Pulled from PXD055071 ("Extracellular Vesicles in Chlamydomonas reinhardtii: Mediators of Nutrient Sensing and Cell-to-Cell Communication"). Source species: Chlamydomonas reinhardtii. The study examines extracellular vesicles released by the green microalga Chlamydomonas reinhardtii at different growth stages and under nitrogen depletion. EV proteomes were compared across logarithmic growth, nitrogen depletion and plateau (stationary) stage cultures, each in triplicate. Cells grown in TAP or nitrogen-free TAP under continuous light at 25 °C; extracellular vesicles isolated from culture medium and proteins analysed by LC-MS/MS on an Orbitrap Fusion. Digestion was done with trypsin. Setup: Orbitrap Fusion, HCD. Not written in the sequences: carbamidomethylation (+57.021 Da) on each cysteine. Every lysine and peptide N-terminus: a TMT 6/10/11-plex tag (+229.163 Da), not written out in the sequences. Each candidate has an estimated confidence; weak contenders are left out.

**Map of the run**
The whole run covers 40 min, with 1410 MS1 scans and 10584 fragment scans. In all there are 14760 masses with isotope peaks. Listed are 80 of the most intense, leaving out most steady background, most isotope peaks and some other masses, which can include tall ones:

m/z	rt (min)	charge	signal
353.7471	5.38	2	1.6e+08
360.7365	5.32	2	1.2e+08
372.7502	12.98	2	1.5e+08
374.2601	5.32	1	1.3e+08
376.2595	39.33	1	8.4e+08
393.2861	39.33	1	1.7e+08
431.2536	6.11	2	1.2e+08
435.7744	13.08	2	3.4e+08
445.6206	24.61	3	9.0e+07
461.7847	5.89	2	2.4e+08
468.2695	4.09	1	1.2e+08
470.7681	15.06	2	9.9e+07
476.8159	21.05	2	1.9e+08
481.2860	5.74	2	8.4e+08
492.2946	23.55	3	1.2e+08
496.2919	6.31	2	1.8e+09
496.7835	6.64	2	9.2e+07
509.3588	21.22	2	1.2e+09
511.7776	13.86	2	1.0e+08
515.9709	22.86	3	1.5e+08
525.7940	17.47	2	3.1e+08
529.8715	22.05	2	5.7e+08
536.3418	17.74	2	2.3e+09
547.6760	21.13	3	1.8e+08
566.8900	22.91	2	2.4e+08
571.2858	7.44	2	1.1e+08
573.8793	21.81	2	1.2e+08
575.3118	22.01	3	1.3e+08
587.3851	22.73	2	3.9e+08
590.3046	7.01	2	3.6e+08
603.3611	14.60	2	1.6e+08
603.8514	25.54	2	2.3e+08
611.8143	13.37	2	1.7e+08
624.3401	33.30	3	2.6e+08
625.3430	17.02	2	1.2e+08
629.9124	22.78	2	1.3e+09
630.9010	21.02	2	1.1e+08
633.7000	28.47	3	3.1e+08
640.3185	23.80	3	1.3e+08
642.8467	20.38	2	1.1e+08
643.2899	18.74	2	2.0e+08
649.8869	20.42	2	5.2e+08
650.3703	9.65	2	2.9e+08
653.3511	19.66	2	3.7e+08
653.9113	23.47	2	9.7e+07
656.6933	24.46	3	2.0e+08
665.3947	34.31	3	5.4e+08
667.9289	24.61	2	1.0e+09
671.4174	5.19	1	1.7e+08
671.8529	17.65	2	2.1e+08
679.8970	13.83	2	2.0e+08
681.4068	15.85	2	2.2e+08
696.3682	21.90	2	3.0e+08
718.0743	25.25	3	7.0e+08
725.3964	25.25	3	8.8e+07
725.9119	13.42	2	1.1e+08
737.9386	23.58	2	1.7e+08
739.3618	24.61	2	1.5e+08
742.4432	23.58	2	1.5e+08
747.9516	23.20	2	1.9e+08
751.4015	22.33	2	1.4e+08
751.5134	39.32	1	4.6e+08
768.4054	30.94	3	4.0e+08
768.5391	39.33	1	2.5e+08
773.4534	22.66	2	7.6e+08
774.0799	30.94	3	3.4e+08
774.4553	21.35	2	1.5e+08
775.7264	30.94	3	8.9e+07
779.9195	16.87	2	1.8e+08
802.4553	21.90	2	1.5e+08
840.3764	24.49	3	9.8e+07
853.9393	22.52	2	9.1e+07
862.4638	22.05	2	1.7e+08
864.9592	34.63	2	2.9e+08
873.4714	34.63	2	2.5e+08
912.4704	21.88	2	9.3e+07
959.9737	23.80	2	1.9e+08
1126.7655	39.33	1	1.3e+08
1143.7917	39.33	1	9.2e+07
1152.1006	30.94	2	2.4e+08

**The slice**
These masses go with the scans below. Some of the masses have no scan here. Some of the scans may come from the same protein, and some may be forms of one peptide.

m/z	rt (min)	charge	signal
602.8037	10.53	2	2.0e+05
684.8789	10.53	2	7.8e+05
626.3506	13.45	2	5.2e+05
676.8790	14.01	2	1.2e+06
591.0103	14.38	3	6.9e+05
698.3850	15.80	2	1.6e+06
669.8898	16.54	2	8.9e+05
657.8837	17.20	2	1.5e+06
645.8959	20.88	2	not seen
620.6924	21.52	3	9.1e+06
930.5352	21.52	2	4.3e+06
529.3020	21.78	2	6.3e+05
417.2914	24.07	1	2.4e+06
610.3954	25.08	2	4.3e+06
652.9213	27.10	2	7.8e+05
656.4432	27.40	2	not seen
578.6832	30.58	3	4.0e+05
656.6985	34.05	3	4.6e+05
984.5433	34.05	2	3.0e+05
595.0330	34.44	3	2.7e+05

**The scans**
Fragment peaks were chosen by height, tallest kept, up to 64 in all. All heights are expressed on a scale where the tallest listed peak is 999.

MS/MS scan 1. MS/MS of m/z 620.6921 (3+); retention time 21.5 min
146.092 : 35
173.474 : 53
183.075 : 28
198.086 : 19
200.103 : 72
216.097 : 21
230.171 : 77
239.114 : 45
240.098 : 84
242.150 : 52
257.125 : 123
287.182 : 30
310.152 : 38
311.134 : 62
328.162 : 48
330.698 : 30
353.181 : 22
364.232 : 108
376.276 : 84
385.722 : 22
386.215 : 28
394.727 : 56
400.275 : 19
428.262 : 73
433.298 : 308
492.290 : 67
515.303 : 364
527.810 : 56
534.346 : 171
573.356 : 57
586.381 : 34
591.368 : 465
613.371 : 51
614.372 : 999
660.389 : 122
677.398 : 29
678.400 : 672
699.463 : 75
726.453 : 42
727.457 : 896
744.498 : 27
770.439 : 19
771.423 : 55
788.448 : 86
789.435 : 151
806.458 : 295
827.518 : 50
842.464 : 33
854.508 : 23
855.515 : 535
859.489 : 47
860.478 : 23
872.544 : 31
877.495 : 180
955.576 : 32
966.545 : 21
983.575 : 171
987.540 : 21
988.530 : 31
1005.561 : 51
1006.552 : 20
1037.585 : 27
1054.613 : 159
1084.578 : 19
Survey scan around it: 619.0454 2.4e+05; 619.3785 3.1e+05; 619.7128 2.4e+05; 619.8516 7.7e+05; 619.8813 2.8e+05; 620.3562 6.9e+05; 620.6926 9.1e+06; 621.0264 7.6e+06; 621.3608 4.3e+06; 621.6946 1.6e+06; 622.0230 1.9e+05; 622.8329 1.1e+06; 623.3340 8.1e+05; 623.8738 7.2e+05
Explained peaks:
y1	376.276
y2	433.298
y3	534.346
y4	591.368
y5	678.400
y6	806.458
y7	877.495
y8	1005.561
b2	400.275
b3	515.303
b4	614.372
b5	727.457
b6	855.515
b7	983.575
b8	1054.613
y4-H2O	573.356
y4-H2O 2+	287.182
y5-H2O	660.389
y5-H2O 2+	330.698
y6-H2O	788.448
y6-NH3	789.435
y6-H2O 2+	394.727
y7-H2O	859.489
y8-H2O	987.540
y8-NH3	988.530
b7-NH3	966.545
b8-NH3	1037.585
a4	586.381
a5	699.463
a6	827.518
a7	955.576
QS-H2O internal	198.086
QA internal	200.103
QS internal	216.097
IQ internal	242.150
QQ internal	257.125
QQA internal	328.162
tag ion	230.171
Sequences that fit:
* GLDVIQQAQSGTGK, probability 99%
Source protein: RNA helicase (CHLRE_06g298650v5, A0A2K3DQS2)

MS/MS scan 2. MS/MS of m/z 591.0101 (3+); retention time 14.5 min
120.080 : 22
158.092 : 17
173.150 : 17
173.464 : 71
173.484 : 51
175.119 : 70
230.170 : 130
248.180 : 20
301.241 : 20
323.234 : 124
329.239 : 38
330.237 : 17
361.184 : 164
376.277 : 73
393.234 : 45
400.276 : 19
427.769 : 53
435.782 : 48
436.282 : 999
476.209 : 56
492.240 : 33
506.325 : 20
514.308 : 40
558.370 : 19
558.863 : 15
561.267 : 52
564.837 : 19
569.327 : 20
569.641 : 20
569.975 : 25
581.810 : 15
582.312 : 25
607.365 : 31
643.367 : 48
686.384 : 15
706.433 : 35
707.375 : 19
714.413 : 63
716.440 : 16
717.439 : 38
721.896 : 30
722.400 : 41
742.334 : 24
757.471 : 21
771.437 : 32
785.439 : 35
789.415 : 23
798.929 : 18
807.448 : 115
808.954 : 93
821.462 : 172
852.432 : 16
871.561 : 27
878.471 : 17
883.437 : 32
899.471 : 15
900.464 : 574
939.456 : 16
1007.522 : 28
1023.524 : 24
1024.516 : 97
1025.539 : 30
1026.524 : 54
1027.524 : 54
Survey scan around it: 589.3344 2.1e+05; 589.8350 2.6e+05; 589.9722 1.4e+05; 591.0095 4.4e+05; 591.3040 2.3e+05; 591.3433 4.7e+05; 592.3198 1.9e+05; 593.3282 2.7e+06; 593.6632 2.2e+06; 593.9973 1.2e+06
Explained peaks:
y1	376.277
y3 2+	323.234
y5	871.561
y5 2+	436.282
y8 2+	564.837
y10 2+	686.384
y11 2+	721.896
b1	329.239
b2	400.276
b4	643.367
b6	785.439
b7	900.464
y4-NH3	757.471
y5-NH3 2+	427.769
b7-NH3	883.437
a1	301.241
tag ion	230.170
y11 2+ M+1	722.400
Sequences that fit:
* VANEAADPELRK, probability 99%
Source protein: Elongation factor 3 (CHLRE_04g222700v5, A8ISZ1)

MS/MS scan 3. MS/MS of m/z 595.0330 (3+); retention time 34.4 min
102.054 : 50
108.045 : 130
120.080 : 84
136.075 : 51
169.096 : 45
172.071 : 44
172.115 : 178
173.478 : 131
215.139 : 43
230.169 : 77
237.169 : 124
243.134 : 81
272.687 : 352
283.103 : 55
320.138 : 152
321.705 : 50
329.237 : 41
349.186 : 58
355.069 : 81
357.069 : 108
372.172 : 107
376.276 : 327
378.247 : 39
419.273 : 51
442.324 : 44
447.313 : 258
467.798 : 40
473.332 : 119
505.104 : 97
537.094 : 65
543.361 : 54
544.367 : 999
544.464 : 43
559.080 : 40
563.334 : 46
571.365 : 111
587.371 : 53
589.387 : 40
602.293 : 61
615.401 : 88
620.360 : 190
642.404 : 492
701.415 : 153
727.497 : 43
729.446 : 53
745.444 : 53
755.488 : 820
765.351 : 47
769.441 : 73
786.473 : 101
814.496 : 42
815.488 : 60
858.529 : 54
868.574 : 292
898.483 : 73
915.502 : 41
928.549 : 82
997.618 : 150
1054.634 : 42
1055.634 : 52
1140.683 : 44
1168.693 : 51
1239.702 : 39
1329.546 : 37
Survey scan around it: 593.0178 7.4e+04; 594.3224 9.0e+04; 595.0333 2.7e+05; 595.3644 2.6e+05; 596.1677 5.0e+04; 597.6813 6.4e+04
Explained peaks:
y1	376.276
y2	447.313
y3	544.367
y3 2+	272.687
y4	615.401
y5	729.446
y6	786.473
y7	915.502
b1	329.237
b2	442.324
b3	571.365
b4	642.404
b5	755.488
b6	868.574
b7	997.618
b8	1054.634
b9	1168.693
b10	1239.702
y6-NH3	769.441
y7-NH3	898.483
a5	727.497
a9	1140.683
AP internal	169.096
GN internal	172.071
LE-CO internal	215.139
LE internal	243.134
E immonium	102.054
tag ion	230.169
b8 M+1	1055.634
Sequences that fit:
* VLEALLEGNAPAK, probability 99%
Source protein: Uncharacterized protein (CHLRE_16g649600v5, A8J9J7)

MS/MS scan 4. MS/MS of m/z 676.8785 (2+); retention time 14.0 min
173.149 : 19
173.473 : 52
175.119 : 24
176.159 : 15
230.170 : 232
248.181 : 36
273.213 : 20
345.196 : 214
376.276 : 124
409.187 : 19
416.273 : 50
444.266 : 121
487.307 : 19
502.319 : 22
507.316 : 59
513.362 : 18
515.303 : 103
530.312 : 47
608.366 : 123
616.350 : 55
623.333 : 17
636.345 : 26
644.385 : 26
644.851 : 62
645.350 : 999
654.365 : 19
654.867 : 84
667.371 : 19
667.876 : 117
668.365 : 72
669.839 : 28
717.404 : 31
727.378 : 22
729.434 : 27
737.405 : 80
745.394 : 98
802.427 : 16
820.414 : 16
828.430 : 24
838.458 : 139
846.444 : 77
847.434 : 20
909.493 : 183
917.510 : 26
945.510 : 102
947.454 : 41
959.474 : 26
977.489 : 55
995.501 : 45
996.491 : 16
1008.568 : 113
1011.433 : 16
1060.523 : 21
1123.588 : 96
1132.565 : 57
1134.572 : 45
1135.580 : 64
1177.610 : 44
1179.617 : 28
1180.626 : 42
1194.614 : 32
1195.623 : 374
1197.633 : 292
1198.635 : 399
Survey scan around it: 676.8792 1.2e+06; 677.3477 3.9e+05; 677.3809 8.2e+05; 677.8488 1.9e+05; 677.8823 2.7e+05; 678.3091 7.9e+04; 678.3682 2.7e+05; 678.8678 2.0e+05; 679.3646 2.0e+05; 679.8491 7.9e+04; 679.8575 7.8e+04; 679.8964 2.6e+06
Explained peaks:
y1	376.276
y2	507.316
y3	608.366
y4	737.405
y5	838.458
y6	909.493
y7	1008.568
b1	345.196
b2	444.266
b3	515.303
b4	616.350
b5	745.394
b6	846.444
b7	977.489
b5-H2O	727.378
b6-H2O	828.430
b7-H2O	959.474
a2	416.273
a3	487.307
a5	717.404
p-H2O 2+	667.876
p-NH3 2+	668.365
tag ion	230.170
Sequences that fit:
* DVATETMK, probability 99%
Source protein: Elongation factor 3 (CHLRE_04g222700v5, A8ISZ1)

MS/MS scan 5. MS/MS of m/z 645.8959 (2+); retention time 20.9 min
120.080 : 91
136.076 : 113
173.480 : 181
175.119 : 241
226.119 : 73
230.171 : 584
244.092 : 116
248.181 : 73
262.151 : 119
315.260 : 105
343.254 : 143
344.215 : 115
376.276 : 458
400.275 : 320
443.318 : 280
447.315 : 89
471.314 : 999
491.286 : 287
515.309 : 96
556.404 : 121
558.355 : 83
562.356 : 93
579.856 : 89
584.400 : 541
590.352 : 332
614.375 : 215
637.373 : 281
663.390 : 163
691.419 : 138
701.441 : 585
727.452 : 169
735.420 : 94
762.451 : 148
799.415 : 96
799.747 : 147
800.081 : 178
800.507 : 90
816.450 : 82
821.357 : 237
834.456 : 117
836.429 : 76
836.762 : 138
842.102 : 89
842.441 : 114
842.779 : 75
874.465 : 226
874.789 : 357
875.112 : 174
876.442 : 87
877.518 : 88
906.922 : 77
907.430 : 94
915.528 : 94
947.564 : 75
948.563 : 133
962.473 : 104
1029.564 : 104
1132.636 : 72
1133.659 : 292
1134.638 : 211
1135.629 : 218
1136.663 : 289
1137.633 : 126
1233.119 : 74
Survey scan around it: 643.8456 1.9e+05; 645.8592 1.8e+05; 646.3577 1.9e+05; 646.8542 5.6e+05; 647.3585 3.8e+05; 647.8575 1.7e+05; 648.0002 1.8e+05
Explained peaks:
y1	376.276
y4	701.441
y5	800.507
y6	947.564
b1	344.215
b2	491.286
b3	590.352
b6	915.528
a3	562.356
p-NH3 2+	637.373
F immonium	120.080
tag ion	230.171
Sequences that fit:
* NFVPVEK, probability 85%
Source protein: tRNA-binding domain-containing protein (CHLRE_03g145967v5, A0A2K3DVD7)

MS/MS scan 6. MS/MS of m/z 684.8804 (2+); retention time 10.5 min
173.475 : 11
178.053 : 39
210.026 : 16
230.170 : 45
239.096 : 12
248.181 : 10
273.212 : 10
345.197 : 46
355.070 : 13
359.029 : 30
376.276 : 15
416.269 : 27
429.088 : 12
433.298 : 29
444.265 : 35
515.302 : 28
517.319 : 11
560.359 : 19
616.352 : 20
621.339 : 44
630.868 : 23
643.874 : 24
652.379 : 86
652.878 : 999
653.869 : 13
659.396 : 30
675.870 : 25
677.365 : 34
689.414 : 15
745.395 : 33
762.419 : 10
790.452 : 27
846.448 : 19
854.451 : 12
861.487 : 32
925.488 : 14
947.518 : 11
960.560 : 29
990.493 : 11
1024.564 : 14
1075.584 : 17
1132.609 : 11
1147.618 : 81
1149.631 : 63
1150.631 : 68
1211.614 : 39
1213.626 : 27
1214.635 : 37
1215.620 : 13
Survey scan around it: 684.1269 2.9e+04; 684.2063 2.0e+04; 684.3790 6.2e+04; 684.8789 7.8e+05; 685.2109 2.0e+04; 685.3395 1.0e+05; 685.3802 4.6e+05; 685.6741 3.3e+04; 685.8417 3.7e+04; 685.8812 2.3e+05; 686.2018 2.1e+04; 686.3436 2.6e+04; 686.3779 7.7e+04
Compared with scan 4, this peptide measures about 16.00 Da heavier. Recurring here: scan 4's b1, b2, b3, b4, b5, b6 and y1. Moved by the same mass: that scan's y5 to 854.451, y6 to 925.488, y7 to 1024.564.
Explained peaks:
y1	376.276
y5	854.451
y6	925.488
y7	1024.564
b1	345.197
b2	444.265
b3	515.302
b4	616.352
b5	745.395
b6	846.448
y3-CH4SO	560.359
y5-CH4SO	790.452
y6-CH4SO	861.487
y7-CH4SO	960.560
a2	416.269
p-CH4SO 2+	652.878
p-H2O 2+	675.870
tag ion	230.170
Sequences that fit:
* DVATETM(+15.99)K, probability 90%
Source protein: Elongation factor 3 (CHLRE_04g222700v5, A8ISZ1)

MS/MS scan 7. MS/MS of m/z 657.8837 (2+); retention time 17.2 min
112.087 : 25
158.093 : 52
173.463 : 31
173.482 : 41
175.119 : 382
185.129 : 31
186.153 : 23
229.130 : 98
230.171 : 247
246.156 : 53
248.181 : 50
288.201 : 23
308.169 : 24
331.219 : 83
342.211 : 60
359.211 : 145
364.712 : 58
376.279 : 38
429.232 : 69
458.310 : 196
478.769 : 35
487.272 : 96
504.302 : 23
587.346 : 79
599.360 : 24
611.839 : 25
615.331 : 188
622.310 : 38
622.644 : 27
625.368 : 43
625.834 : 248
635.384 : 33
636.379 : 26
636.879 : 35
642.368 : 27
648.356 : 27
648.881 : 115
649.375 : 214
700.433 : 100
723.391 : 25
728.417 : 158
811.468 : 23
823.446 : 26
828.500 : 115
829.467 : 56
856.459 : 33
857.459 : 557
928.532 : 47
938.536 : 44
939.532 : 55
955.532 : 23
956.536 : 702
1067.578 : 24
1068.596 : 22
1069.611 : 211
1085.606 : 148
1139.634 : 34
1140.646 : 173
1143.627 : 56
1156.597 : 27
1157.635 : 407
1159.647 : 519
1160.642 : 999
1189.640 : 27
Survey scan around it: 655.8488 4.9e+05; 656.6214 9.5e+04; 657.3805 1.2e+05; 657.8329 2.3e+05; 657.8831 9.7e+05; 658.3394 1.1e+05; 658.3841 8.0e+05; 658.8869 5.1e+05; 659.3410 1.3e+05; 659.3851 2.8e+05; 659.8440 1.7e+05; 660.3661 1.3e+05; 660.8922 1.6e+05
Explained peaks:
y1	175.119
y2	246.156
y4	458.310
y5	587.346
y6	700.433
y7	828.500
b1	359.211
b2	487.272
b3	615.331
b4	728.417
b5	857.459
b6	956.536
b7	1069.611
b8	1140.646
y1-NH3	158.093
y2-NH3	229.130
y3-NH3	342.211
y7-NH3	811.468
y8-H2O	938.536
y8-NH3	939.532
a1	331.219
a5	829.467
a6	928.532
p-H2O 2+	648.881
p-NH3 2+	649.375
IA internal	185.129
R-NH3 immonium	112.087
tag ion	230.171
Sequences that fit:
* EQQLEVIAR, probability 99%
Source protein: formate C-acetyltransferase (pfl, Q1RS83)

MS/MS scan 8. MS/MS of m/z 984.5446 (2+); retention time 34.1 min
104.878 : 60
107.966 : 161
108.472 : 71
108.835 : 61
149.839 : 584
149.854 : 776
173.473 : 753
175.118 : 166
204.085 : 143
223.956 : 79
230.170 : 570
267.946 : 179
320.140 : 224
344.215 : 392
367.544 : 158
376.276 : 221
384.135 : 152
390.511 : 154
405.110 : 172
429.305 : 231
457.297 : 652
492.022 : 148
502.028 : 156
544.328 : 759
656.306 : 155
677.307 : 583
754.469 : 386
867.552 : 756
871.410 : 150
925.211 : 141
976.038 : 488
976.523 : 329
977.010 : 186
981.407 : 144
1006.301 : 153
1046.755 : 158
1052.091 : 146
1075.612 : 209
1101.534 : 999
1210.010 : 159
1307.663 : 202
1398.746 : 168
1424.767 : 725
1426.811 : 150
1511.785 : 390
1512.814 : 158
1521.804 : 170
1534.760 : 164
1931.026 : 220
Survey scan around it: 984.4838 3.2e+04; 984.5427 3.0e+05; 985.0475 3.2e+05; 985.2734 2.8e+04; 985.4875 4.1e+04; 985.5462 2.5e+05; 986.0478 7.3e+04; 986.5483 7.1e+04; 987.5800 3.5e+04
Explained peaks:
y1	175.118
y6	677.307
y10	1101.534
y13	1424.767
y14	1511.785
b1	344.215
b2	457.297
b3	544.328
b5	754.469
b6	867.552
a2	429.305
p-NH3 2+	976.038
DCE internal	405.110
tag ion	230.170
Sequences that fit:
* NLSPLLPLVDCEVGGR, probability 90%
Source protein: Protein kinase domain-containing protein (CHLRE_02g097500v5, A0A2K3E218)

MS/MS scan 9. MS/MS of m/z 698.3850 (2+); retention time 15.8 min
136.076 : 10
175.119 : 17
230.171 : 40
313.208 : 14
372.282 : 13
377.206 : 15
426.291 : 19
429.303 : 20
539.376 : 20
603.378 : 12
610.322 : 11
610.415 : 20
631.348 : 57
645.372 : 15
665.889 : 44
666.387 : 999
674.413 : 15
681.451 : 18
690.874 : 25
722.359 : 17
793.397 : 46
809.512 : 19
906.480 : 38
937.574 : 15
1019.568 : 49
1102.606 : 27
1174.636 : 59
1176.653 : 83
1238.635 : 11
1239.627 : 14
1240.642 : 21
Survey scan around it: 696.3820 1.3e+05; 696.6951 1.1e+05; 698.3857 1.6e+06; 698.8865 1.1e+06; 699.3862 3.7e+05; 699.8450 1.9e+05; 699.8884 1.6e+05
Explained peaks:
y1	175.119
y6	722.359
y7	793.397
y8	906.480
y9	1019.568
b1	377.206
b3	603.378
b4	674.413
b2-CH4SO	426.291
b3-CH4SO	539.376
b4-CH4SO	610.415
b5-CH4SO	681.451
b6-CH4SO	809.512
b7-CH4SO	937.574
p-CH4SO 2+	666.387
Y immonium	136.076
tag ion	230.171
Sequences that fit:
* M(+15.99)LIAAQQYGR, probability 90%
Source protein: Uncharacterized protein (CHLRE_08g362650v5, A0A2K3DGM1)

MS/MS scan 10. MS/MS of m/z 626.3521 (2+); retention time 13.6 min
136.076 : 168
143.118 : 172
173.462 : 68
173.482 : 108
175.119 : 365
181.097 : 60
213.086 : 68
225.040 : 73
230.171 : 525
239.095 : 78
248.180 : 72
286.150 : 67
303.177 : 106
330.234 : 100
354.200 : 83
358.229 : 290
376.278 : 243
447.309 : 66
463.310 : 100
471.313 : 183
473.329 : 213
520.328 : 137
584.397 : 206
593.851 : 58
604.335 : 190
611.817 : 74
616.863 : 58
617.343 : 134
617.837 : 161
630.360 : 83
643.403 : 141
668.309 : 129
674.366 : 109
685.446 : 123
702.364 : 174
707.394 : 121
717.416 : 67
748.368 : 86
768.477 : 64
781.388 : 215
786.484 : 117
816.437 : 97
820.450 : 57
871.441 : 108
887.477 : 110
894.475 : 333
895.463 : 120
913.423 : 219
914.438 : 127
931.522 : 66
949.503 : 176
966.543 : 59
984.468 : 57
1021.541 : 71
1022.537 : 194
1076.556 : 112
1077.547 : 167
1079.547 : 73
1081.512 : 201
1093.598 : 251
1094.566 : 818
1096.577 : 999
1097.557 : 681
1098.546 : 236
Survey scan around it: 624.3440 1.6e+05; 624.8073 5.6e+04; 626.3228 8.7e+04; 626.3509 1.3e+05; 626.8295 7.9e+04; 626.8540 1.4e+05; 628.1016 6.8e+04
Explained peaks:
y1	175.119
y2	303.177
y5	668.309
y6	781.388
y7	894.475
b1	358.229
b2	471.313
b3	584.397
b4	685.446
b5	786.484
y2-NH3	286.150
b5-H2O	768.477
b6-H2O	931.522
a1	330.234
p-H2O 2+	617.343
p-NH3 2+	617.837
tag ion	230.171
Sequences that fit:
* QLLTTM(+31.99)QR, probability 90%
Source protein: Uncharacterized protein (CHLRE_06g299100v5, A0A2K3DR00)

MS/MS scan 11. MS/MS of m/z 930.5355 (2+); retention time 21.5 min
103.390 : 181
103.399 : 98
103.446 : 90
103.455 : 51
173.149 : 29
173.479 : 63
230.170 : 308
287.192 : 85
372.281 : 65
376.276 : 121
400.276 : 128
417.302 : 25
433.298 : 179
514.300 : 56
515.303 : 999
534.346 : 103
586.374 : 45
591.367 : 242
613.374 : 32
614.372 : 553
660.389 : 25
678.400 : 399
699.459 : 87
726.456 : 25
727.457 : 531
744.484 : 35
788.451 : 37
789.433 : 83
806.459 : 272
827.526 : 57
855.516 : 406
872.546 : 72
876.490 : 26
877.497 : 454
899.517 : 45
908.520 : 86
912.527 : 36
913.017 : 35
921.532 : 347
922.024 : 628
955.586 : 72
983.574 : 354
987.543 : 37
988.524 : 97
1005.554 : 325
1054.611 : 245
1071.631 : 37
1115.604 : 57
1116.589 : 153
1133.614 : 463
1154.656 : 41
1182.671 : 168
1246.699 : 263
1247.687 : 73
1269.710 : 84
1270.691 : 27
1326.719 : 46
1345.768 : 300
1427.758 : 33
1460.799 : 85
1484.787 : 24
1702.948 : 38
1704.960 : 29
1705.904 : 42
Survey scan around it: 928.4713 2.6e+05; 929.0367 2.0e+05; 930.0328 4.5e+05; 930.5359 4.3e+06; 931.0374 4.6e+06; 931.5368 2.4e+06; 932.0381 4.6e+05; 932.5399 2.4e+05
Same neutral mass as scan 1, in a different charge state and at about the same time. The peaks in common include that scan's y1, y2, y3, y4, y5, y6, y7 and y8.
Explained peaks:
y1	376.276
y2	433.298
y3	534.346
y4	591.367
y5	678.400
y6	806.459
y7	877.497
y8	1005.554
y9	1133.614
y10	1246.699
y11	1345.768
y12	1460.799
b1	287.192
b2	400.276
b3	515.303
b4	614.372
b5	727.457
b6	855.516
b7	983.574
b8	1054.611
b9	1182.671
b10	1269.710
b11	1326.719
b13	1484.787
y5-H2O	660.389
y6-H2O	788.451
y6-NH3	789.433
y8-H2O	987.543
y8-NH3	988.524
y9-H2O	1115.604
y9-NH3	1116.589
a2	372.281
a4	586.374
a5	699.459
a6	827.526
a7	955.586
p-H2O 2+	921.532
p-NH3 2+	922.024
tag ion	230.170
Sequences that fit:
* GLDVIQQAQSGTGK, probability 99%
Source protein: RNA helicase (CHLRE_06g298650v5, A0A2K3DQS2)

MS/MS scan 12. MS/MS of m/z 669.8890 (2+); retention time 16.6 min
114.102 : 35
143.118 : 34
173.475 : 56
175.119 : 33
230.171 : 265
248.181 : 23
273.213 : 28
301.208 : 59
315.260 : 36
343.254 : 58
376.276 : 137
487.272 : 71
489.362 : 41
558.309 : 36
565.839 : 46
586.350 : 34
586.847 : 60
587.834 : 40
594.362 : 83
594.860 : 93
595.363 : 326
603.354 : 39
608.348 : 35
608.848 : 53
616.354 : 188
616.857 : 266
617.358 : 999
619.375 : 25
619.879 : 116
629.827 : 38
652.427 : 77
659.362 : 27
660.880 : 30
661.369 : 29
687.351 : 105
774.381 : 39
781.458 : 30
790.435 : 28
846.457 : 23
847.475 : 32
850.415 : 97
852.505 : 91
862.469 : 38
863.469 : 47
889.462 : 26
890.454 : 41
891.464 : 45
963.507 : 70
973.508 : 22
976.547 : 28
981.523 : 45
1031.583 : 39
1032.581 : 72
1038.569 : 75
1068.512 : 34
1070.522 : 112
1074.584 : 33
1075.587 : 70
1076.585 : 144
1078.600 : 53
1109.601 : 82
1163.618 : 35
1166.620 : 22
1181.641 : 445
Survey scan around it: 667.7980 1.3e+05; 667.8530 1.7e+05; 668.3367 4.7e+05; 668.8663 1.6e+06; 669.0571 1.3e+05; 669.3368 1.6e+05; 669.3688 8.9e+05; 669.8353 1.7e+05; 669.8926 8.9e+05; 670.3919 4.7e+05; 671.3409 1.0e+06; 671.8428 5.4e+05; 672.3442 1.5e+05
Explained peaks:
y1	376.276
y2	489.362
y3	652.427
y5	852.505
y7	1038.569
b1	301.208
b3	487.272
b4	558.309
b5	687.351
b6	850.415
b7	963.507
a1	273.213
p-H2O 2+	660.880
p-NH3 2+	661.369
tag ion	230.171
Sequences that fit:
* AGEAEYLK, probability 99%
Source protein: Uncharacterized protein (CHLRE_12g516450v5, A8JHY4)

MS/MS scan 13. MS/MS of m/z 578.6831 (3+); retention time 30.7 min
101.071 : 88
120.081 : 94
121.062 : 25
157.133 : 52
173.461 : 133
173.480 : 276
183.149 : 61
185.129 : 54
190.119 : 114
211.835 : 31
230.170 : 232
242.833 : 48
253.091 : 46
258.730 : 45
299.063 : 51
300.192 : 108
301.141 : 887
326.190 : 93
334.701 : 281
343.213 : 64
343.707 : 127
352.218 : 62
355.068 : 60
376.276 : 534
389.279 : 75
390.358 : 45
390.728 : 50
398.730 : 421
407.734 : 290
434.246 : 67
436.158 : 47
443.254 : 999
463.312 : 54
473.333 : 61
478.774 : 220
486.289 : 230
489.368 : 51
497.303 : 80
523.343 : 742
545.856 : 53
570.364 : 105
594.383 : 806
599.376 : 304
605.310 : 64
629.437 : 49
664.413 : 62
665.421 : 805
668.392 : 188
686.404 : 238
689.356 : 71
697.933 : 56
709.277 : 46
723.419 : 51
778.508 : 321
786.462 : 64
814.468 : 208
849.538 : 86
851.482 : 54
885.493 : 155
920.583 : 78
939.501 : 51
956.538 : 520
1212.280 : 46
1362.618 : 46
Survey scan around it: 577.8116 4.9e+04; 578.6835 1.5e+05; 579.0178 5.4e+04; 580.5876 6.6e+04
Explained peaks:
y1	376.276
y2	523.343
y3	594.383
y4	665.421
y5	778.508
y6	849.538
y7	920.583
b3	486.289
b4	599.376
b5	686.404
b6	814.468
b7	885.493
b8	956.538
b5-H2O	668.392
b8-NH3	939.501
AI-CO internal	157.133
AI internal	185.129
Q immonium	101.071
F immonium	120.081
tag ion	230.170
Sequences that fit:
* AANLSQAAIAAFK, probability 99%
Source protein: UTP--glucose-1-phosphate uridylyltransferase (CHLRE_04g229700v5, A8ITF3)

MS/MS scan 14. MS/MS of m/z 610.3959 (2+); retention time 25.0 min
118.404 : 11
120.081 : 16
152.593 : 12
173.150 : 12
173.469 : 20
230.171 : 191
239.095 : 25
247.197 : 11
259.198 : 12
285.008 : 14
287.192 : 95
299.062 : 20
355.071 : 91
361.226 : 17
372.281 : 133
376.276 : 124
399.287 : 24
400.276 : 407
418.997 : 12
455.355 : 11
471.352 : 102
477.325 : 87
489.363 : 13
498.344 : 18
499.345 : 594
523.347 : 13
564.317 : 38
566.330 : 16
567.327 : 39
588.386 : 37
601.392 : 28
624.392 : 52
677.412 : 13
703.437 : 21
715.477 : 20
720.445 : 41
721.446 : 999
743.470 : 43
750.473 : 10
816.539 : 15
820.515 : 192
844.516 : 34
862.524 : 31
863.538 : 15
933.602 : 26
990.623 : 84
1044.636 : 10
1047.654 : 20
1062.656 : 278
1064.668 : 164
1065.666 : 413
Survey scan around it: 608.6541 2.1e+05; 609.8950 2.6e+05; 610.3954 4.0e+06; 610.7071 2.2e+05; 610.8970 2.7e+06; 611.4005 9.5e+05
Explained peaks:
y1	376.276
y2	477.325
y3	624.392
y4	721.446
y4 2+	361.226
y5	820.515
y6	933.602
b1	287.192
b2	400.276
b3	499.345
b5	743.470
b6	844.516
y4-H2O	703.437
a1	259.198
a2	372.281
a3	471.352
a5	715.477
p-H2O 2+	601.392
F immonium	120.081
tag ion	230.171
Sequences that fit:
* GIVPFTK, probability 99%
Source protein: RNA helicase (CHLRE_06g298650v5, A0A2K3DQS2)

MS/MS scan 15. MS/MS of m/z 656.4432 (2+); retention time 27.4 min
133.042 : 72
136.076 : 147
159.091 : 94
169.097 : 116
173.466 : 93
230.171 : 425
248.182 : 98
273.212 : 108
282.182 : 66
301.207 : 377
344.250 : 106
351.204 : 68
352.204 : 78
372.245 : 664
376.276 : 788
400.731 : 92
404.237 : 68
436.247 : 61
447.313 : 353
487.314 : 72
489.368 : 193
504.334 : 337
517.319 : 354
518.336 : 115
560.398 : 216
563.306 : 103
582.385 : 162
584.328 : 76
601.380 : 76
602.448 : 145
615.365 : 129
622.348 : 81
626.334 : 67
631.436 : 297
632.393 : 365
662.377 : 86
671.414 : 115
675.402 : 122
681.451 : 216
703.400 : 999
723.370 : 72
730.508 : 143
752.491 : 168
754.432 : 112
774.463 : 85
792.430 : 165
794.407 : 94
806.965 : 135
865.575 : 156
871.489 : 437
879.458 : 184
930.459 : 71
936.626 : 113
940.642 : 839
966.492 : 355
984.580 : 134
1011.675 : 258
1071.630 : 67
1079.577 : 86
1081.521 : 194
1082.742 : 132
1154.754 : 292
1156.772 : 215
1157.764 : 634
Explained peaks:
y1	376.276
y2	447.313
y3	560.398
y4	631.436
y5	730.508
y7	940.642
y8	1011.675
b1	301.207
b2	372.245
b4	582.385
b5	681.451
b6	752.491
b7	865.575
a1	273.212
a2	344.250
APL internal	282.182
tag ion	230.171
Sequences that fit:
* AAPLVALAK, probability 99%
Source protein: Uncharacterized protein (CHLRE_12g484200v5, A8JHU6)

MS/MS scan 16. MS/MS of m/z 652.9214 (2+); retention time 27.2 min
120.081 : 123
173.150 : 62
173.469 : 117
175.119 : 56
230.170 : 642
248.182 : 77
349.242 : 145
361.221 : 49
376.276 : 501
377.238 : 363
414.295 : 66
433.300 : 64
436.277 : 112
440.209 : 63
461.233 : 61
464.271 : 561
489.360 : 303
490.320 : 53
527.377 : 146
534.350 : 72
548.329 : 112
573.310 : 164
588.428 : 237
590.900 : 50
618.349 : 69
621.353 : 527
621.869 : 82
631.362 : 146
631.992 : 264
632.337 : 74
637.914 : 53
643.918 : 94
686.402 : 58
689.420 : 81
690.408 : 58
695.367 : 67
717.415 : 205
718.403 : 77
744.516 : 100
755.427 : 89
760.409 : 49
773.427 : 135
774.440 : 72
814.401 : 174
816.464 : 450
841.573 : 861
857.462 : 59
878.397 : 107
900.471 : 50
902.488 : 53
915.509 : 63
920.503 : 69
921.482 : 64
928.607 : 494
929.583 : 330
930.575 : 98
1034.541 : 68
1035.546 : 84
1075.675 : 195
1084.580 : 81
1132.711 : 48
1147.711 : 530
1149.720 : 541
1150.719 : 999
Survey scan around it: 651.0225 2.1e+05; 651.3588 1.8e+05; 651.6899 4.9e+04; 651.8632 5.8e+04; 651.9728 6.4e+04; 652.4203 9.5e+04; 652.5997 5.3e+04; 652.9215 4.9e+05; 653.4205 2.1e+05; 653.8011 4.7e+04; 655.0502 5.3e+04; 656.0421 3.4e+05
Explained peaks:
y1	376.276
y2	489.360
y3	588.428
y5	744.516
y6	841.573
y7	928.607
b1	377.238
b2	464.271
b4	618.349
b5	717.415
a1	349.242
a2	436.277
a5	689.420
p-H2O 2+	643.918
F immonium	120.081
tag ion	230.170
Sequences that fit:
* FSPGVVLK, probability 99%
Source protein: UTP--glucose-1-phosphate uridylyltransferase (CHLRE_04g229700v5, A8ITF3)

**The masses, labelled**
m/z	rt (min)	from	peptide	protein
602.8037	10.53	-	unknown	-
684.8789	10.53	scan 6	DVATETM(+15.99)K	Elongation factor 3 (A8ISZ1)
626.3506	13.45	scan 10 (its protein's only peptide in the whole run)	QLLTTM(+31.99)QR	Uncharacterized protein (A0A2K3DR00) (rests on one peptide)
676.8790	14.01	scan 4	DVATETMK	Elongation factor 3 (A8ISZ1)
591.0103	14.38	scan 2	VANEAADPELRK	Elongation factor 3 (A8ISZ1)
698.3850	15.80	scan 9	M(+15.99)LIAAQQYGR	Uncharacterized protein (A0A2K3DGM1)
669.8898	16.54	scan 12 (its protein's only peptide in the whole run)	AGEAEYLK	Uncharacterized protein (A8JHY4) (rests on one peptide)
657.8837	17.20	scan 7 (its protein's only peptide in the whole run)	EQQLEVIAR	pfl (rests on one peptide)
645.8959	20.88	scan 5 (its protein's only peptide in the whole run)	NFVPVEK	tRNA-binding domain-containing protein (A0A2K3DVD7) (rests on one peptide)
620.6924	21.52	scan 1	GLDVIQQAQSGTGK	RNA helicase (A0A2K3DQS2)
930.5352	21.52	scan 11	GLDVIQQAQSGTGK	RNA helicase (A0A2K3DQS2)
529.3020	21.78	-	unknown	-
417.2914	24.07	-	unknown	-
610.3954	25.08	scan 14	GIVPFTK	RNA helicase (A0A2K3DQS2)
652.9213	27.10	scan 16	FSPGVVLK	UTP--glucose-1-phosphate uridylyltransferase (A8ITF3)
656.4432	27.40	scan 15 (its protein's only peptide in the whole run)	AAPLVALAK	Uncharacterized protein (A8JHU6) (rests on one peptide)
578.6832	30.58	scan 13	AANLSQAAIAAFK	UTP--glucose-1-phosphate uridylyltransferase (A8ITF3)
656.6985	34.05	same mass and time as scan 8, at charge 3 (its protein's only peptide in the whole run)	NLSPLLPLVDCEVGGR	Protein kinase domain-containing protein (A0A2K3E218) (rests on one peptide)
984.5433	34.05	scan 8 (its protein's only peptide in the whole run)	NLSPLLPLVDCEVGGR	Protein kinase domain-containing protein (A0A2K3E218) (rests on one peptide)
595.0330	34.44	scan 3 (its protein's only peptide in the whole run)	VLEALLEGNAPAK	Uncharacterized protein (A8J9J7) (rests on one peptide)

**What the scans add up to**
- Scans 1, 11 and 14: 2 peptides of RNA helicase (CHLRE_06g298650v5, A0A2K3DQS2). These scans cover residues 121-141 of its 464 residues.
- Scans 2, 4 and 6: 2 peptides of Elongation factor 3 (CHLRE_04g222700v5, A8ISZ1). These scans cover residues 200-207 and 309-320 of its 1053 residues.
- Scans 13 and 16: 2 peptides of UTP--glucose-1-phosphate uridylyltransferase (CHLRE_04g229700v5, A8ITF3). These scans cover residues 14-26 and 433-440 of its 474 residues.